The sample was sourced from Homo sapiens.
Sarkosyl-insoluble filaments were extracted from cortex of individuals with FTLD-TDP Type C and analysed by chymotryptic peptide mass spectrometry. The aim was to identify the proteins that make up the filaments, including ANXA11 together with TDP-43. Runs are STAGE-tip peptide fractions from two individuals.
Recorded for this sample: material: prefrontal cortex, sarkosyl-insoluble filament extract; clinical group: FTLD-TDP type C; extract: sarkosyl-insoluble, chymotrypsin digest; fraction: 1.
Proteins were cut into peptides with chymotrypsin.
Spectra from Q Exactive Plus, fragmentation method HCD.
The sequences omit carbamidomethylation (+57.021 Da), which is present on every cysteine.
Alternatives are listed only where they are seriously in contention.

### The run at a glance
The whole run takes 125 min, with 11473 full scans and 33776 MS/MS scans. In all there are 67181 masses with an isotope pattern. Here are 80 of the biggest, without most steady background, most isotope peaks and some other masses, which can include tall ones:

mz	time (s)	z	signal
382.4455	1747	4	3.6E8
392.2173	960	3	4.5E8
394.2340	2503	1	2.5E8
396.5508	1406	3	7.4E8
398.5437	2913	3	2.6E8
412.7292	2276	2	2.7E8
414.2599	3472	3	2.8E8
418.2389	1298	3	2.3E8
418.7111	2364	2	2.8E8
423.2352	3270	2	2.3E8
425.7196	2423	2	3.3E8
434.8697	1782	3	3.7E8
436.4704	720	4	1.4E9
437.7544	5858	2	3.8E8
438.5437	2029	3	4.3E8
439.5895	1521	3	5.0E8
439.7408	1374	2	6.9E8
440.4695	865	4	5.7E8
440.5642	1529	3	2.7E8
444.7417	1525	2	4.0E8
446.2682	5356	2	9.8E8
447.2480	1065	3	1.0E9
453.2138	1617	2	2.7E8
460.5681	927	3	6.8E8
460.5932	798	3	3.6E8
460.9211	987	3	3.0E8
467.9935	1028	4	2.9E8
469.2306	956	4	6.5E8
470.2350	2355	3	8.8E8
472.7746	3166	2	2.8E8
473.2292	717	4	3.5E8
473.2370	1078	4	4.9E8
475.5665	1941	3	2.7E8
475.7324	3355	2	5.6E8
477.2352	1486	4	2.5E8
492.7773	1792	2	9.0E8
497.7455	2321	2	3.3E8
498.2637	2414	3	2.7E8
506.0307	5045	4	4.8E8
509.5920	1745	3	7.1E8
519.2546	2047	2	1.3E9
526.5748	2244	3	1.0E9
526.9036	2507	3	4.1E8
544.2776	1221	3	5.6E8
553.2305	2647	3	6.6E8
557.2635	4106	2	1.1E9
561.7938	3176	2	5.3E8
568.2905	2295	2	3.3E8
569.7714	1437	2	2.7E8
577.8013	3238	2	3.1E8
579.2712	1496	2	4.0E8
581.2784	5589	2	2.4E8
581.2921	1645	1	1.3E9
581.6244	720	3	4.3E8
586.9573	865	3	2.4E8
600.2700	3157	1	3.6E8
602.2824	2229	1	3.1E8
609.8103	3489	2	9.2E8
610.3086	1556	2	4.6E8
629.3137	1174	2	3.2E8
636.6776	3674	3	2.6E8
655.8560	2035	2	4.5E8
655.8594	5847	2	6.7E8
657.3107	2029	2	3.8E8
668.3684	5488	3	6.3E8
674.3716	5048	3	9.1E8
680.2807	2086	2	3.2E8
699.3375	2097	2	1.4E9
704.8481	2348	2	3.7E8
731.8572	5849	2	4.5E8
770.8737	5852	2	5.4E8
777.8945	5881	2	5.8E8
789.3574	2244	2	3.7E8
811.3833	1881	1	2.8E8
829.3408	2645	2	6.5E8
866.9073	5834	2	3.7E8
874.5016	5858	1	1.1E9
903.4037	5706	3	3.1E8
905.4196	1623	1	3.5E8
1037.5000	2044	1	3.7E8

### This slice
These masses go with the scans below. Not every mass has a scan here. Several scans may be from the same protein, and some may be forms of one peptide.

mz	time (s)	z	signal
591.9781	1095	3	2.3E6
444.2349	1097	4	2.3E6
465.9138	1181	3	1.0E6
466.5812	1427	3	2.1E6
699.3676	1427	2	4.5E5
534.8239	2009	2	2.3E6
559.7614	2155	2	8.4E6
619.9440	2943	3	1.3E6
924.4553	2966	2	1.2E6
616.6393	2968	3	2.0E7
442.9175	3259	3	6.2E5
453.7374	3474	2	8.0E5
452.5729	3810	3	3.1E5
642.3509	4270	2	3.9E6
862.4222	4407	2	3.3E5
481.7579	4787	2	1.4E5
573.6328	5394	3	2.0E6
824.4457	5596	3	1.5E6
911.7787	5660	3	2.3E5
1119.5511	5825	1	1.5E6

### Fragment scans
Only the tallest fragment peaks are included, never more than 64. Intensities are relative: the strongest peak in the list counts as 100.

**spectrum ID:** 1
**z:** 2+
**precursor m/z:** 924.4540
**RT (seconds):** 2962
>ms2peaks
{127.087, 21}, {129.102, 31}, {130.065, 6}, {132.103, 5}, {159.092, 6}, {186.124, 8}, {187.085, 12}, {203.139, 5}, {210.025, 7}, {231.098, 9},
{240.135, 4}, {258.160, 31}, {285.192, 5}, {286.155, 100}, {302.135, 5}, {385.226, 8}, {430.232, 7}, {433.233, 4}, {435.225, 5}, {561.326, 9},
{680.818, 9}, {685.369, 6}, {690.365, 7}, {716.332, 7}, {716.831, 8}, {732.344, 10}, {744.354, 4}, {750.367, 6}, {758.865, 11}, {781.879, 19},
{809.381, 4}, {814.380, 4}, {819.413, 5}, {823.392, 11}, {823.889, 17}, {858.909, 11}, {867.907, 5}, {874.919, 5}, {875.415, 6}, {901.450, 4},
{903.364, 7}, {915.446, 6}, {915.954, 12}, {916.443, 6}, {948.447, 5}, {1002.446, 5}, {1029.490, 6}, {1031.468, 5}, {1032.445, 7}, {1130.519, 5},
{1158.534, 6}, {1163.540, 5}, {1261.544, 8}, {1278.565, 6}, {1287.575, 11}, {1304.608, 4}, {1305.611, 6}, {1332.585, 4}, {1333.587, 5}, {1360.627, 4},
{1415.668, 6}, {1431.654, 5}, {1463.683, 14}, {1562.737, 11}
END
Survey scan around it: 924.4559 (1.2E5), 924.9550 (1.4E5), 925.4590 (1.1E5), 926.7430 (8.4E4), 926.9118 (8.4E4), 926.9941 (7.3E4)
What each peak is:
132.103,y1
159.092,imm(W)
186.124,int GK
203.139,y2
231.098,int TE
258.160,a2
285.192,int VGK
286.155,b2
302.135,int TEA
385.226,b3
433.233,y4
561.326,y5
685.369,b6
690.365,y6
732.344,y13^2
750.367,b13-NH3^2
758.865,b13^2
781.879,y14^2
814.380,b14-H2O^2
819.413,y7
823.392,b14^2
823.889,b14^2+i
858.909,b15^2
874.919,y15^2
875.415,y15^2+i
915.446,precursor-H2O^2
915.954,precursor-NH3^2
948.447,y8
1029.490,b9
1158.534,b10
1163.540,y10
1261.544,y11-NH3
1278.565,y11
1287.575,b11
1415.668,b12
1463.683,y13
1562.737,y14
Possible peptides: {"VWVGKDSQEEEKTEAL": "99%"}

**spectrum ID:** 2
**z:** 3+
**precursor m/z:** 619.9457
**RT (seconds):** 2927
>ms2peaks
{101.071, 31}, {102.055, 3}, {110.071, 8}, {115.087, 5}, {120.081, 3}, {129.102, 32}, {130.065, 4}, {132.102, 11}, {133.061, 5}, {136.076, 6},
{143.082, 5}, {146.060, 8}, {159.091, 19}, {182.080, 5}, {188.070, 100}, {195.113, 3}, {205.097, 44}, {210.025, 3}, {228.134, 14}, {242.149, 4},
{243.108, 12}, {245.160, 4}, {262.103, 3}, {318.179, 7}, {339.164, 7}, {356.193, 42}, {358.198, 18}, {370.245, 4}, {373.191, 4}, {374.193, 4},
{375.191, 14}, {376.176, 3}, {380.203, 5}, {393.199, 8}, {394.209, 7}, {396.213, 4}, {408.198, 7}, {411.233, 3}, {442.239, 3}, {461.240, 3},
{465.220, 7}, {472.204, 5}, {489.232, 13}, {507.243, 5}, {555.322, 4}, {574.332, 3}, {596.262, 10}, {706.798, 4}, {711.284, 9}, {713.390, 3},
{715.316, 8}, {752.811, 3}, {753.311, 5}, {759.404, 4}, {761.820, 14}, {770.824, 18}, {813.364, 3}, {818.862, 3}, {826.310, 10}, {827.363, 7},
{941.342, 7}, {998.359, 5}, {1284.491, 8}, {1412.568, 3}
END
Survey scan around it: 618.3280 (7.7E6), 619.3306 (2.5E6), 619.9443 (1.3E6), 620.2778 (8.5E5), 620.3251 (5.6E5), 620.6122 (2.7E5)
What each peak is:
101.071,imm(Q)
110.071,imm(H)
115.087,a2
143.082,b2
159.091,imm(W)
205.097,y1
318.179,y2
370.245,int KQI
380.203,a4
408.198,b4
442.239,int GQKQ
465.220,b5
574.332,y4
596.262,b6
706.798,b14^2
711.284,b7
759.404,y6
761.820,b15-H2O^2
770.824,b15^2
818.862,b16-NH3^2
826.310,b8
827.363,b16^2
941.342,b9
998.359,b10
1284.491,b13
1412.568,b14
Possible peptides: {"AAQHGMDDDGTGQKQIW": "99%"}

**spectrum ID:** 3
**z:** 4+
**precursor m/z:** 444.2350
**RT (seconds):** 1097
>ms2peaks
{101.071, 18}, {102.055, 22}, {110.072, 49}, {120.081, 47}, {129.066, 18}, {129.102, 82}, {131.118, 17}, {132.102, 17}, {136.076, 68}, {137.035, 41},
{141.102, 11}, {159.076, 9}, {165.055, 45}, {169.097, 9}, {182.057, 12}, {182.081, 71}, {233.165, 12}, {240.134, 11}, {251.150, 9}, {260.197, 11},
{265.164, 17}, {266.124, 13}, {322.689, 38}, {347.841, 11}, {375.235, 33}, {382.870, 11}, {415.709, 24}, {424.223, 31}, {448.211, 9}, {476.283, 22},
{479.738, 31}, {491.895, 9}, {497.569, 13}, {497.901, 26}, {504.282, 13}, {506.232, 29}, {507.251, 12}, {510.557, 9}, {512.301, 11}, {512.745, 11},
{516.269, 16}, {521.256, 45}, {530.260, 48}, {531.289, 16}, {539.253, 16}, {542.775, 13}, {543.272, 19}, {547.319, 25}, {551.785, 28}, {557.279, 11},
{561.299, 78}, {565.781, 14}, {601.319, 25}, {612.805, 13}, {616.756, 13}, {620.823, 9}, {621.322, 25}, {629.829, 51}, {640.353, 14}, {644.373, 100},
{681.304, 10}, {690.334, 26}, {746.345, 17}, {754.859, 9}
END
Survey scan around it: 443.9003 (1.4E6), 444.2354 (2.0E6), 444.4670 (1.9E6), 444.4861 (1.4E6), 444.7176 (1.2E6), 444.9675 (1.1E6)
What each peak is:
101.071,imm(Q)
102.055,imm(E)
132.102,y1
169.097,b2-NH3
240.134,int APA
322.689,y6^2
415.709,b9^2
476.283,y4
479.738,b10^2
521.256,b11-H2O^2
530.260,b11^2
547.319,y5
565.781,b12^2
644.373,y6
Possible peptides: {"KGGTSREGGQTAPASTRL": "90%"}

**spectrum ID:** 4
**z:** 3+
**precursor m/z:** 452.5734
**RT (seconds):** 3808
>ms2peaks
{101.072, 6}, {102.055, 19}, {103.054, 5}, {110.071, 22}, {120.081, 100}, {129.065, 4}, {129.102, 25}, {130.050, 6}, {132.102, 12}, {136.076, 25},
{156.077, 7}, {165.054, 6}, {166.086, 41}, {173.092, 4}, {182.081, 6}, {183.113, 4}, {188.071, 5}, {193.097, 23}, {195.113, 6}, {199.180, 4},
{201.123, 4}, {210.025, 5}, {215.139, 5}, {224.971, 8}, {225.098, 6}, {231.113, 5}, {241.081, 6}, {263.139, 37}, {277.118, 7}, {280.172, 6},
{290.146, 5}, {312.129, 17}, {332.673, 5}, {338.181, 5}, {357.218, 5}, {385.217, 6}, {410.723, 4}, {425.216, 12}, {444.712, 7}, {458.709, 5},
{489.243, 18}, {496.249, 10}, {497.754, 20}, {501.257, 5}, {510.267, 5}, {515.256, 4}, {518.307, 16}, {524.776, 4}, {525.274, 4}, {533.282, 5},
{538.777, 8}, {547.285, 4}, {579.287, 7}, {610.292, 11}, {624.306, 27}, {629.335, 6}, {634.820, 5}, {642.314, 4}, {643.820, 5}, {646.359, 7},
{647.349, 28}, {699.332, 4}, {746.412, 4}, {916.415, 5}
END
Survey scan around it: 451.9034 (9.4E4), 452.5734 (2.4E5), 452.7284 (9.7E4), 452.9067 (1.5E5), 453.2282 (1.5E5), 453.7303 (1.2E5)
What each peak is:
102.055,imm(E)
110.071,imm(H)
120.081,imm(F)
166.086,y1
225.098,int SH
263.139,y2
312.129,b3
338.181,int SHI
385.217,int VER
425.216,b4
489.243,b9-NH3^2
496.249,b5
497.754,b9^2
518.307,y4
538.777,b10-NH3^2
547.285,b10^2
610.292,b6
629.335,y5-H2O
647.349,y5
746.412,y6
Possible peptides: {"SSHIANVERVPF": "99%"}

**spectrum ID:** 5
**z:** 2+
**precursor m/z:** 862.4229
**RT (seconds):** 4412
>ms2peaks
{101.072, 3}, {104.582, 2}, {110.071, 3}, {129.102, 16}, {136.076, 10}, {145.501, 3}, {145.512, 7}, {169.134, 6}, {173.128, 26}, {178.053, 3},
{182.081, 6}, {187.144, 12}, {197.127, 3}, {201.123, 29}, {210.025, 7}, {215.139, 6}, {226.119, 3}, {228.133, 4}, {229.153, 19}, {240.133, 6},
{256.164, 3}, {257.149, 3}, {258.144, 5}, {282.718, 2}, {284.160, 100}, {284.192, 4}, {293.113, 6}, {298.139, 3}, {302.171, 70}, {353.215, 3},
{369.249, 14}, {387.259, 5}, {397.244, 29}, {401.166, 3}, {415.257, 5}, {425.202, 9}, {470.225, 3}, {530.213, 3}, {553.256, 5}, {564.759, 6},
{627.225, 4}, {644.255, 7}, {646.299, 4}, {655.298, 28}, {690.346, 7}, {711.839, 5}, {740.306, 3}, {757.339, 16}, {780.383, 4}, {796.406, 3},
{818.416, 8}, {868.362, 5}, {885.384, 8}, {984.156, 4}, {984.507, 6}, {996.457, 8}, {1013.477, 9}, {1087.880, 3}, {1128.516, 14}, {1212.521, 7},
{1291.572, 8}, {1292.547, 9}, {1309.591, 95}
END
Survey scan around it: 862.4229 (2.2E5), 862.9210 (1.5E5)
What each peak is:
101.072,imm(Q)
136.076,imm(Y)
173.128,a2
182.081,y1
187.144,int LT-CO
197.127,int LT-H2O
201.123,b2
215.139,int LT
228.133,int NI
284.160,b3-H2O
302.171,b3
387.259,a4
397.244,b4-H2O
401.166,int PSES
415.257,b4
425.202,y3
553.256,y4
644.255,int PSESEN
646.299,y11-H2O^2
655.298,y11^2
711.839,y12^2
780.383,y6
996.457,y8
1212.521,y10
1291.572,y11-H2O
1292.547,y11-NH3
1309.591,y11
Possible peptides: {"SLTIPSESENIQKDY": "99%"}

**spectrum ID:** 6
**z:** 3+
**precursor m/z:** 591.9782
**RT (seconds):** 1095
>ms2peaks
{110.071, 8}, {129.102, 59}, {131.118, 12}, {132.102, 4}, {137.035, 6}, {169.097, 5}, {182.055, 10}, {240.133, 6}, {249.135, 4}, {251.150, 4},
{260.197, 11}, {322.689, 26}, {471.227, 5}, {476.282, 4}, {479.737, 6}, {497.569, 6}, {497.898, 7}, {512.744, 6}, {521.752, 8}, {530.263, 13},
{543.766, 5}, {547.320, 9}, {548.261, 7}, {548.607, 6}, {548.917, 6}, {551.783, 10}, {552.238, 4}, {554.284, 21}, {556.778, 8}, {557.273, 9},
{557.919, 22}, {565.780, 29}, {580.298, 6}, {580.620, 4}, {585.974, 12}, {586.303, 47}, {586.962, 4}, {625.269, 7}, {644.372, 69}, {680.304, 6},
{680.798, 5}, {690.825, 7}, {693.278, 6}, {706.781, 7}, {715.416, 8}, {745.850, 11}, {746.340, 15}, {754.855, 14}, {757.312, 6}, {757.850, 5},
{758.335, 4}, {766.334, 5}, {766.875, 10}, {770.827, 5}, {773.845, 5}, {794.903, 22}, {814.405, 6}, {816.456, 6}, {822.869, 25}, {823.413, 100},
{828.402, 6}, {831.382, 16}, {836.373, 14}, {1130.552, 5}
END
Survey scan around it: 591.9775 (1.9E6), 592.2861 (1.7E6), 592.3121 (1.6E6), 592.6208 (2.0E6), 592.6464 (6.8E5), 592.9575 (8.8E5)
Same neutral mass as scan 3, in a different charge state and at about the same time. Recurring here: scan 3's b10^2, b11^2, b12^2, y1, y4, y5, y6 and y6^2.
What each peak is:
132.102,y1
169.097,b2-NH3
240.133,int APA
322.689,y6^2
471.227,b10-NH3^2
476.282,y4
479.737,b10^2
521.752,b11-NH3^2
530.263,b11^2
547.320,y5
556.778,b12-H2O^2
565.780,b12^2
585.974,precursor-H2O^3
586.303,precursor-NH3^3
644.372,y6
794.903,y16^2
814.405,y17-H2O^2
816.456,y8
823.413,y17^2
1130.552,b12
Possible peptides: {"KGGTSREGGQTAPASTRL": "90%"}

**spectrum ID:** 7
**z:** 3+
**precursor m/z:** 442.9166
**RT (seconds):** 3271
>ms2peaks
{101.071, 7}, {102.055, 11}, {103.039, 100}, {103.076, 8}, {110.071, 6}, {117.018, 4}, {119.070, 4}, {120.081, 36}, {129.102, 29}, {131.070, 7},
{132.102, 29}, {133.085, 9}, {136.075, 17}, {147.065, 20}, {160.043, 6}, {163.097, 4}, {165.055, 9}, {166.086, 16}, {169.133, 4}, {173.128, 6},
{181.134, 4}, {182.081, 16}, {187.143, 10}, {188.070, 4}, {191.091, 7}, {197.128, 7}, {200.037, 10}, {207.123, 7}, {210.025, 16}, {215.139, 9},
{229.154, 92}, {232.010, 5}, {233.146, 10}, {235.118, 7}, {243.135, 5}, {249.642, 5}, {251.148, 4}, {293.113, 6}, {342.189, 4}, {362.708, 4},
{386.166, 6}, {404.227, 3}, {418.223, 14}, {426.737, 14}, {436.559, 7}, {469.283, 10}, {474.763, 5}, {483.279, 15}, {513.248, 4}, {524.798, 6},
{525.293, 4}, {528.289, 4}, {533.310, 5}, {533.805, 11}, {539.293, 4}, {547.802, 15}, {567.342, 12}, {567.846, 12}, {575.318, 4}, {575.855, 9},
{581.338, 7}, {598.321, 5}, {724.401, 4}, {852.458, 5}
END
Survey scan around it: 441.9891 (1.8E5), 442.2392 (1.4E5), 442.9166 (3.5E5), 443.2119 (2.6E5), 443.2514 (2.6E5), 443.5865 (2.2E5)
What each peak is:
101.071,imm(Q)
102.055,imm(E)
132.102,y1
215.139,y2-H2O
233.146,y2
362.708,b6^2
418.223,b7-NH3^2
426.737,b7^2
474.763,b8-NH3^2
483.279,b8^2
528.289,b4
533.805,y9-H2O^2
539.293,b9-NH3^2
547.802,b9^2
598.321,b10^2
724.401,b6
852.458,b7
Possible peptides: {"KNREPVQLETL": "99%"}

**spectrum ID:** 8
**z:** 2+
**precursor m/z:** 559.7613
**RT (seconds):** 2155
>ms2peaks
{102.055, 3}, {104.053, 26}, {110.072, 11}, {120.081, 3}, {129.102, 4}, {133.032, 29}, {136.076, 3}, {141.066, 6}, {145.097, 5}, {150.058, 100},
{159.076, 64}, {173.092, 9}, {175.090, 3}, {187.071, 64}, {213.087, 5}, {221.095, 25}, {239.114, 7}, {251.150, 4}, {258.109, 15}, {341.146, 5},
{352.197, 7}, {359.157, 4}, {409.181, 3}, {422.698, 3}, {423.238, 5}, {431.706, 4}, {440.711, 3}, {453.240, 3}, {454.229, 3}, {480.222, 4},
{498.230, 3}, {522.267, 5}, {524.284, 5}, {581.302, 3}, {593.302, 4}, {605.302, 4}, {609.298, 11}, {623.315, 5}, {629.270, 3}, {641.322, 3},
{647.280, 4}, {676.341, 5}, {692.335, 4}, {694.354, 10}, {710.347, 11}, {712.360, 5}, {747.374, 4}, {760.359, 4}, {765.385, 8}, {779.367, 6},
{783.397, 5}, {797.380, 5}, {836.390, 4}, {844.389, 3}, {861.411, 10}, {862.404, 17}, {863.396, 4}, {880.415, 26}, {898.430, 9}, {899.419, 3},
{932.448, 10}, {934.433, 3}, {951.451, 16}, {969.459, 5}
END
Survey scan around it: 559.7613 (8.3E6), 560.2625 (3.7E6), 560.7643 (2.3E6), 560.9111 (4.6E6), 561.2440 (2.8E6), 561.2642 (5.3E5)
What each peak is:
104.053,imm(M)
110.072,imm(H)
145.097,int AT-CO
150.058,y1
159.076,a2
173.092,int AT
187.071,b2
221.095,y2
239.114,int HT
251.150,int LH
258.109,b3
341.146,b4-H2O
352.197,int TLH
359.157,b4
409.181,y4
423.238,int ATLH
440.711,b9-H2O^2
454.229,b5-H2O
581.302,a6
609.298,b6
629.270,y6-H2O
647.280,y6
692.335,b7-H2O
710.347,b7
760.359,y7
779.367,b8-H2O
797.380,b8
861.411,y8
880.415,b9-H2O
898.430,b9
932.448,y9
951.451,b10-H2O
969.459,b10
Possible peptides: {"DAATLHTSTAM": "99%"}

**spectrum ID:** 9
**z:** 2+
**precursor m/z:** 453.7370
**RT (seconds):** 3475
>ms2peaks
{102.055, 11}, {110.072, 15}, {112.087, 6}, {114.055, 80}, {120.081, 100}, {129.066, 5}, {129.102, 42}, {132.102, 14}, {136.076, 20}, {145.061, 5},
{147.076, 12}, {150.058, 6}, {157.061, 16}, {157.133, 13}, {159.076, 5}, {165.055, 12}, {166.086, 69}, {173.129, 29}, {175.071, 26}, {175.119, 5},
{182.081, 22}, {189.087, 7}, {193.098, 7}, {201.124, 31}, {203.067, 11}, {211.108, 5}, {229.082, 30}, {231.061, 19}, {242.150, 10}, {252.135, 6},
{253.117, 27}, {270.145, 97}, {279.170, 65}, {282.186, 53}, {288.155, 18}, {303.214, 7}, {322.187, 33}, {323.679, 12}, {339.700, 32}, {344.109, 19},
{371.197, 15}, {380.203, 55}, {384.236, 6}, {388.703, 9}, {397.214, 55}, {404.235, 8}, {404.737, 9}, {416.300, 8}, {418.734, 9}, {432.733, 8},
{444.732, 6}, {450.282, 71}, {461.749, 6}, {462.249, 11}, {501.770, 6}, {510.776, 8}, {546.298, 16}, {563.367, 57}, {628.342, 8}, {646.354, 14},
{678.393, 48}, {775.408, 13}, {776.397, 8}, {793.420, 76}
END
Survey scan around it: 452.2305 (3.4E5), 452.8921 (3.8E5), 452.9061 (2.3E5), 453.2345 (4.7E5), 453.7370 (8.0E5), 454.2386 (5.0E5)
What each peak is:
112.087,imm(R-NH3)
114.055,b1
120.081,imm(F)
166.086,y1
203.067,int DD-CO
229.082,b2
231.061,int DD
282.186,y4^2
322.187,y2
339.700,y5^2
344.109,b3
371.197,b6^2
388.703,y6-NH3^2
397.214,y6^2
444.732,precursor-H2O^2
450.282,y3
563.367,y4
678.393,y5
775.408,y6-H2O
776.397,y6-NH3
793.420,y6
Possible peptides: {"[+42.0106]-ADDLKRF": "99%"}

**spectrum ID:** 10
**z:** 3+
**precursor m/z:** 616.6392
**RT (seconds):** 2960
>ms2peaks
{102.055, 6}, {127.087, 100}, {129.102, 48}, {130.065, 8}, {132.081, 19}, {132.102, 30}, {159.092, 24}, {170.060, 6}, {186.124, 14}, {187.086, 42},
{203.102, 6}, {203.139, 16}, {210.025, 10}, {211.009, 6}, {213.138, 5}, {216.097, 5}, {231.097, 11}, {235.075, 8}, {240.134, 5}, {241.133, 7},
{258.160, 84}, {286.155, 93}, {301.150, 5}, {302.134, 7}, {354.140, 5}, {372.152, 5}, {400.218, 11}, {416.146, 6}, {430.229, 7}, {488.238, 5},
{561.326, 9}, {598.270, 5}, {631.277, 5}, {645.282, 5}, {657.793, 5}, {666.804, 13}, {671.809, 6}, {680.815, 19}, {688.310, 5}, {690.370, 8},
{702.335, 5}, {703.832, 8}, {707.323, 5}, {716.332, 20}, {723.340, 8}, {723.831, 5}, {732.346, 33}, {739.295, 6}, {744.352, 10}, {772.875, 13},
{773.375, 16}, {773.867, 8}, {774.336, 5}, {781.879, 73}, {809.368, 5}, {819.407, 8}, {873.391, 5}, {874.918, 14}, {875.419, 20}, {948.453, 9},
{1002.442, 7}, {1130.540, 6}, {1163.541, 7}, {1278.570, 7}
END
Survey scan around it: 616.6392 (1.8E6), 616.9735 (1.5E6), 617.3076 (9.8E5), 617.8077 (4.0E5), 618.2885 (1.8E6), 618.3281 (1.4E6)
Same neutral mass as scan 1, in a different charge state and at about the same time. The peaks in common include scan 1's y6, y7, y8, y10, y11, y13^2, y14^2 and y15^2.
What each peak is:
102.055,imm(E)
132.102,y1
159.092,imm(W)
186.124,int GK
203.102,int TE-CO
203.139,y2
216.097,int SQ
231.097,int TE
258.160,a2
286.155,b2
301.150,int GKD
302.134,int TEA
400.218,int VGKD
430.229,int KTEA
488.238,int EEKT
561.326,y5
631.277,y11-NH3^2
690.370,y6
703.832,y12^2
723.340,y13-H2O^2
723.831,y13-NH3^2
732.346,y13^2
772.875,y14-H2O^2
773.375,y14-H2O^2+i
781.879,y14^2
819.407,y7
874.918,y15^2
875.419,y15^2+i
948.453,y8
1163.541,y10
1278.570,y11
Possible peptides: {"VWVGKDSQEEEKTEAL": "99%"}

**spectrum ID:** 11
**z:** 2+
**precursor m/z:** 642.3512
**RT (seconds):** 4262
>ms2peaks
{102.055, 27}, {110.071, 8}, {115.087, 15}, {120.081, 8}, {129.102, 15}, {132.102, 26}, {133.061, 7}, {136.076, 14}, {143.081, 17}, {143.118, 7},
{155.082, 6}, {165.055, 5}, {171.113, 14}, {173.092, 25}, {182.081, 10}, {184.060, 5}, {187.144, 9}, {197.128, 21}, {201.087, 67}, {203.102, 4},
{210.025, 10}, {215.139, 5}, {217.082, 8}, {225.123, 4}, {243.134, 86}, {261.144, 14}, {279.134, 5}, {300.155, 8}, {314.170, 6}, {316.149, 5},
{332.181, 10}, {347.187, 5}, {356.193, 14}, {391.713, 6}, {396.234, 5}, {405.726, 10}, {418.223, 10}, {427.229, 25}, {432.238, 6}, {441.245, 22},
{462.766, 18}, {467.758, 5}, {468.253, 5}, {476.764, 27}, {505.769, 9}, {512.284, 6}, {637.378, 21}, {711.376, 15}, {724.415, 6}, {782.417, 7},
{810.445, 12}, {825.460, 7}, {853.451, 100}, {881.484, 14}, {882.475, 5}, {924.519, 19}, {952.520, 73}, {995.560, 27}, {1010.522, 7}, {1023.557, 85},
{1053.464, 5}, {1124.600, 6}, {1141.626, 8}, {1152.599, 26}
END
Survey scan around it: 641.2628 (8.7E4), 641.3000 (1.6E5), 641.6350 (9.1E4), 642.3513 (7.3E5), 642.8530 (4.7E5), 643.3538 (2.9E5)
What each peak is:
102.055,imm(E)
115.087,a2
132.102,y1
143.081,b2
143.118,int VA-CO
171.113,int VA
173.092,int AE-CO
201.087,int AE
217.082,int SE
243.134,y2-H2O
261.144,y2
300.155,int EVA
314.170,y3-H2O
316.149,int SEV
332.181,y3
396.234,b4
418.223,b8-H2O^2
427.229,b8^2
467.758,b9-H2O^2
468.253,b9-NH3^2
476.764,b9^2
512.284,b10^2
637.378,b6
711.376,int PRLQSE
724.415,b7
825.460,a8
853.451,b8
952.520,b9
995.560,a10
1023.557,b10
1124.600,y10-NH3
1141.626,y10
1152.599,b11
Possible peptides: {"AAPRLQSEVAEL": "99%"}

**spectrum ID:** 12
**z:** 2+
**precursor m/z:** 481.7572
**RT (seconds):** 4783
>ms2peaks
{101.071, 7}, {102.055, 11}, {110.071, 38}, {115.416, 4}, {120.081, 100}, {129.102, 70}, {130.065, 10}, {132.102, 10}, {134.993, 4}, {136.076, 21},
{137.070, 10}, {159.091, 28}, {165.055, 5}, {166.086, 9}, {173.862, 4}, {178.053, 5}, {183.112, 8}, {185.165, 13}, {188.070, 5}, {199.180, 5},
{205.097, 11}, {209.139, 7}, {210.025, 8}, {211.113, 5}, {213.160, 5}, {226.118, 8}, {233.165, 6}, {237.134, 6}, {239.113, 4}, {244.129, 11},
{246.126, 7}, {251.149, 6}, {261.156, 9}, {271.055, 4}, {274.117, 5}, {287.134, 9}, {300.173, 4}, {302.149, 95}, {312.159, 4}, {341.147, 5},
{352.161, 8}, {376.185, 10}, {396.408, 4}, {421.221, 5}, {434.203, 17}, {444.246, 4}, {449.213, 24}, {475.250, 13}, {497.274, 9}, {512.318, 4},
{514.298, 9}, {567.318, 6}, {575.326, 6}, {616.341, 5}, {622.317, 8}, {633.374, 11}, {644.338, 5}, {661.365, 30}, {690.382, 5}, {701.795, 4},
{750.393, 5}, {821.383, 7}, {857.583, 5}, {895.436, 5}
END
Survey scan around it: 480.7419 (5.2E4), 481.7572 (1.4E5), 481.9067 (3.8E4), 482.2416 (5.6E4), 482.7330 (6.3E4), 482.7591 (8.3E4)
What each peak is:
101.071,imm(Q)
120.081,imm(F)
159.091,imm(W)
205.097,y1
287.134,int TGQ
302.149,y2
434.203,int TGQF
449.213,y3
497.274,b5-NH3
514.298,b5
633.374,a6
644.338,b6-NH3
661.365,b6
Possible peptides: {"KVTGQFPW": "65%"}

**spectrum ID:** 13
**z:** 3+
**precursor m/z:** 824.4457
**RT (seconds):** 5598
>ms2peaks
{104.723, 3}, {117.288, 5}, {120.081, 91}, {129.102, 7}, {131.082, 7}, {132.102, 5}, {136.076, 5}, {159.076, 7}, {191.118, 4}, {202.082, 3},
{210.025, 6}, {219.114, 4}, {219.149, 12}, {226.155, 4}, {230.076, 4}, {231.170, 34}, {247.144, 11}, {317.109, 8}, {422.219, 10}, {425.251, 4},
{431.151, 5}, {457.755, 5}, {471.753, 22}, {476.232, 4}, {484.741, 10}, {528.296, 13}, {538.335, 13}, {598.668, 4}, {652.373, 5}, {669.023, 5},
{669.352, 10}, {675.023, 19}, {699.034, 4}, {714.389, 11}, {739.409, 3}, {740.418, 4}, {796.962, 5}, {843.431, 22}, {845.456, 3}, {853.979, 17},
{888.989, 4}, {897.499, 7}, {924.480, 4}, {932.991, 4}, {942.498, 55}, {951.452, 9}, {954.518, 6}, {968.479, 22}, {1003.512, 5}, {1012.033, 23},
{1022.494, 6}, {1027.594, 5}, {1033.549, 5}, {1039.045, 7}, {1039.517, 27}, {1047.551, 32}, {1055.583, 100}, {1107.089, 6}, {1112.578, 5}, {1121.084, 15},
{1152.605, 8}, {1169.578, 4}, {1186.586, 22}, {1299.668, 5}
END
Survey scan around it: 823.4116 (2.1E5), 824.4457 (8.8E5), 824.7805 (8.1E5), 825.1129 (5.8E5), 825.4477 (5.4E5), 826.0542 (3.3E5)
What each peak is:
120.081,imm(F)
131.082,a2
132.102,y1
159.076,b2
191.118,int AF-CO
202.082,int NS
219.114,int AF
219.149,int FV-CO
226.155,int PK
230.076,int ND
231.170,y2
247.144,int FV
317.109,int SND
422.219,b9^2
425.251,int PKAGA
431.151,int NSND
471.753,b10^2
528.296,b11^2
538.335,int PKAGAL
714.389,b8
740.418,b16^2
796.962,b17^2
843.431,b9
853.979,b18^2
888.989,b19-NH3^2
897.499,b19^2
942.498,b10
954.518,b20^2
1003.512,b21-NH3^2
1012.033,b21^2
1027.594,a11
1039.045,b22-NH3^2
1047.551,b22^2
1055.583,b11
1112.578,b23-NH3^2
1121.084,b23^2
Possible peptides: {"SAGATRAVEVLPKAGALNSNDAFVL": "99%"}

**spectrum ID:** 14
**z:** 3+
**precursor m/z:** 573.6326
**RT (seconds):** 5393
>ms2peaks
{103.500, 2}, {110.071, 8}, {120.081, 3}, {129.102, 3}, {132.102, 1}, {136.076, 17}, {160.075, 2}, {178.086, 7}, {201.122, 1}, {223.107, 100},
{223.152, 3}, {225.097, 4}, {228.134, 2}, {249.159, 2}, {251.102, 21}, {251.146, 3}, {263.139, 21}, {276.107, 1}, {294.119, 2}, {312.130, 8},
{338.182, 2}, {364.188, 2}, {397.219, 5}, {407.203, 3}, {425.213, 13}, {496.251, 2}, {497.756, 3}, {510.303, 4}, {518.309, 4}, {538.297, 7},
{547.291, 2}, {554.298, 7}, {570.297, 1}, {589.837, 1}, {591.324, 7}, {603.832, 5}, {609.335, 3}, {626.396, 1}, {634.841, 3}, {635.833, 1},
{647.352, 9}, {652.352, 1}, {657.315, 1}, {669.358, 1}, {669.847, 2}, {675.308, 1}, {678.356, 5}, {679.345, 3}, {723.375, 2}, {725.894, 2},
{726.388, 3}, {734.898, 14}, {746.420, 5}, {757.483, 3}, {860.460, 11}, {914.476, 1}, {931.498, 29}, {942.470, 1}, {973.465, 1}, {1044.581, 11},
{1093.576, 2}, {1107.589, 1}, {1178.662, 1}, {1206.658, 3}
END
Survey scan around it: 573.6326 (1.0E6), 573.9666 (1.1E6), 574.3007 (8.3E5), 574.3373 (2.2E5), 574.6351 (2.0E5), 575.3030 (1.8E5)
Relative to scan 4, the neutral mass is about 363.18 Da heavier. The peaks in common include that scan's y2, y4, y5 and y6. Moved by the same mass, divided by the ion's charge: scan 4's b3 to 675.308 (b6 here), b6 to 973.465 (b9 here), b9^2 to 679.345 (b12^2 here).
What each peak is:
110.071,imm(H)
120.081,imm(F)
136.076,imm(Y)
201.122,int LS
223.107,a2
225.097,int SH
251.102,b2
251.146,y4-NH3^2
263.139,y2
294.119,int SSH-H2O
312.130,int SSH
338.182,int SHI
364.188,b3
425.213,int LSSH
518.309,y4
591.324,y10^2
634.841,y11^2
647.352,y5
669.847,y12-NH3^2
675.308,b6
678.356,y12^2
679.345,b12^2
725.894,y13-H2O^2
726.388,y13-NH3^2
734.898,y13^2
746.420,y6
860.460,y7
914.476,y8-NH3
931.498,y8
973.465,b9
1044.581,y9
Possible peptides: {"SYLSSHIANVERVPF": "99%"}

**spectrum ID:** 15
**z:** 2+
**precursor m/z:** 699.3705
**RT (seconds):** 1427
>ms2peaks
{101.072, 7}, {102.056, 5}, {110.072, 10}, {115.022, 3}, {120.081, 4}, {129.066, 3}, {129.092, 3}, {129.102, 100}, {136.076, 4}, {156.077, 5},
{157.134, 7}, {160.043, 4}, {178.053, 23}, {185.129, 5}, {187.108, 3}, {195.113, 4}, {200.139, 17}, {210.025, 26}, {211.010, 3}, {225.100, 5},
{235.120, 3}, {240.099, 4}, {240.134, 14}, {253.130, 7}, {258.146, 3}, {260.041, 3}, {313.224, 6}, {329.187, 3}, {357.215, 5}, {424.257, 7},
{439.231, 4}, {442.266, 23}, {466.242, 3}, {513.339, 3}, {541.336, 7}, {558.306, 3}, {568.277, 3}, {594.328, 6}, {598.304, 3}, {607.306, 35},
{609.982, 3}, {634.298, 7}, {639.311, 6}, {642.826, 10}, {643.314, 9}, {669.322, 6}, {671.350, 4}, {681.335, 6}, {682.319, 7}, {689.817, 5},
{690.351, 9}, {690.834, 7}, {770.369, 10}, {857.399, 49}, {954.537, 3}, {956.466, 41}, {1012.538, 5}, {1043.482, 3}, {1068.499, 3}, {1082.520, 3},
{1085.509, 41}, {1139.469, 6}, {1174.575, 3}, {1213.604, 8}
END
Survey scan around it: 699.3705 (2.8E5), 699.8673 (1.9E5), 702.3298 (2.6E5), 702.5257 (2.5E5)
What each peak is:
102.056,imm(E)
136.076,imm(Y)
157.134,a2
185.129,b2
187.108,int VS
200.139,int AK
240.134,int KE-H2O
258.146,int KE
313.224,b3
357.215,int KEV
424.257,b4-H2O
439.231,y3
442.266,b4
513.339,a5
541.336,b5
558.306,b10^2
568.277,y4
598.304,y10-H2O^2
607.306,y10^2
642.826,y11^2
669.322,y5
770.369,y6
857.399,y7
956.466,y8
1068.499,y9-NH3
1085.509,y9
1213.604,y10
Possible peptides: {"IAKEVSTTERTY": "90%"}

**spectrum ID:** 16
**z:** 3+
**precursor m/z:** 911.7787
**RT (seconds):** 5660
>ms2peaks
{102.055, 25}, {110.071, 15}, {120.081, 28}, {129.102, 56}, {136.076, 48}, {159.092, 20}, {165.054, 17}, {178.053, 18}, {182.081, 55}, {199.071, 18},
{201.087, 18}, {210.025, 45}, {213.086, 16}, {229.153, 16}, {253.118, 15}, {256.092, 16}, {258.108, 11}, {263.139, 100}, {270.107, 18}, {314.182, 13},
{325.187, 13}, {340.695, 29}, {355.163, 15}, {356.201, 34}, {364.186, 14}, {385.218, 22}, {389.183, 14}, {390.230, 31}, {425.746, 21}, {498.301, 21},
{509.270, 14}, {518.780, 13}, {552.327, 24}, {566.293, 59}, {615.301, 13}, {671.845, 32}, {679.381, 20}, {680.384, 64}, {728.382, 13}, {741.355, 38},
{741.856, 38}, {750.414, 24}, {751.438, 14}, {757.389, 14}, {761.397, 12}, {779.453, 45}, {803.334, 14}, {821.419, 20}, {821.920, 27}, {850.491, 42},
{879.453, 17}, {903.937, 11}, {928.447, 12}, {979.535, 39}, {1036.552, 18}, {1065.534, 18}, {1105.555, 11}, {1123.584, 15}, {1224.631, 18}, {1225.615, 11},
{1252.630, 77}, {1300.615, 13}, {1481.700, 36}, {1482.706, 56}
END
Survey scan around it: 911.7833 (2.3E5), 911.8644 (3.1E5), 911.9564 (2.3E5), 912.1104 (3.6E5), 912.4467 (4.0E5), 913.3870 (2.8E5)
What each peak is:
102.055,imm(E)
120.081,imm(F)
136.076,imm(Y)
159.092,imm(W)
182.081,y1
201.087,int AE
213.086,int PD
253.118,y2
258.108,int AEG
270.107,int PDG
314.182,int GGKA
325.187,int QPV
340.695,b6^2
356.201,b3
390.230,b7^2
425.746,b8^2
509.270,y5
518.780,b10^2
552.327,b5
566.293,y6
679.381,y7
680.384,b6
741.355,y14^2
741.856,y14^2+i
750.414,y8
779.453,b7
850.491,b8
879.453,y9
979.535,b9
1036.552,b10
1065.534,y10
1123.584,b11
1224.631,a12
1252.630,b12
1481.700,y14
1482.706,y14+i
Possible peptides: {"RAQPVQVAEGSEPDGFWEALGGKAAY": "99%"}

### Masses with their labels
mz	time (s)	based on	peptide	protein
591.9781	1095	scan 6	KGGTSREGGQTAPASTRL	GSN
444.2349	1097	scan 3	KGGTSREGGQTAPASTRL	GSN
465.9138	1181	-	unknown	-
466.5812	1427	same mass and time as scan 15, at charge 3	IAKEVSTTERTY	FARP1
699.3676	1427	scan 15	IAKEVSTTERTY	FARP1
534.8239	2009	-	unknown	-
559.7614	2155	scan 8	DAATLHTSTAM	GSN
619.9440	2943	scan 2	AAQHGMDDDGTGQKQIW	GSN
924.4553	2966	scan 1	VWVGKDSQEEEKTEAL	GSN
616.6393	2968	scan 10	VWVGKDSQEEEKTEAL	GSN
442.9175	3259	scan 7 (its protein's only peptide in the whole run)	KNREPVQLETL	SNRPD1 (rests on one peptide)
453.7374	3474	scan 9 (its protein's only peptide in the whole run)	[+42.0106]-ADDLKRF	LAMTOR3 (rests on one peptide)
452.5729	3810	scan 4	SSHIANVERVPF	GSN
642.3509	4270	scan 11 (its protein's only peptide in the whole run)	AAPRLQSEVAEL	IST1 (rests on one peptide)
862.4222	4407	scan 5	SLTIPSESENIQKDY	FARP1
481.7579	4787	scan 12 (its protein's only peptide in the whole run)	KVTGQFPW (uncertain)	SAMM50, if the peptide is right (rests on one peptide)
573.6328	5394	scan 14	SYLSSHIANVERVPF	GSN
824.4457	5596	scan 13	SAGATRAVEVLPKAGALNSNDAFVL	GSN
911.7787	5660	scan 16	RAQPVQVAEGSEPDGFWEALGGKAAY	GSN
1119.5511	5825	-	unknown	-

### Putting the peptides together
- Scans 1, 2, 3, 4, 6, 8, 10, 13, 14 and 16: 8 peptides of Gelsolin (GSN, P06396). These scans cover residues 408-450, 548-565, 572-596, 626-651 and 709-724 of its 782 residues.
- Scans 5 and 15: 2 peptides of FERM, ARHGEF and pleckstrin domain-containing protein 1 (FARP1, Q9Y4F1). These scans cover residues 544-555 and 982-996 of its 1045 residues.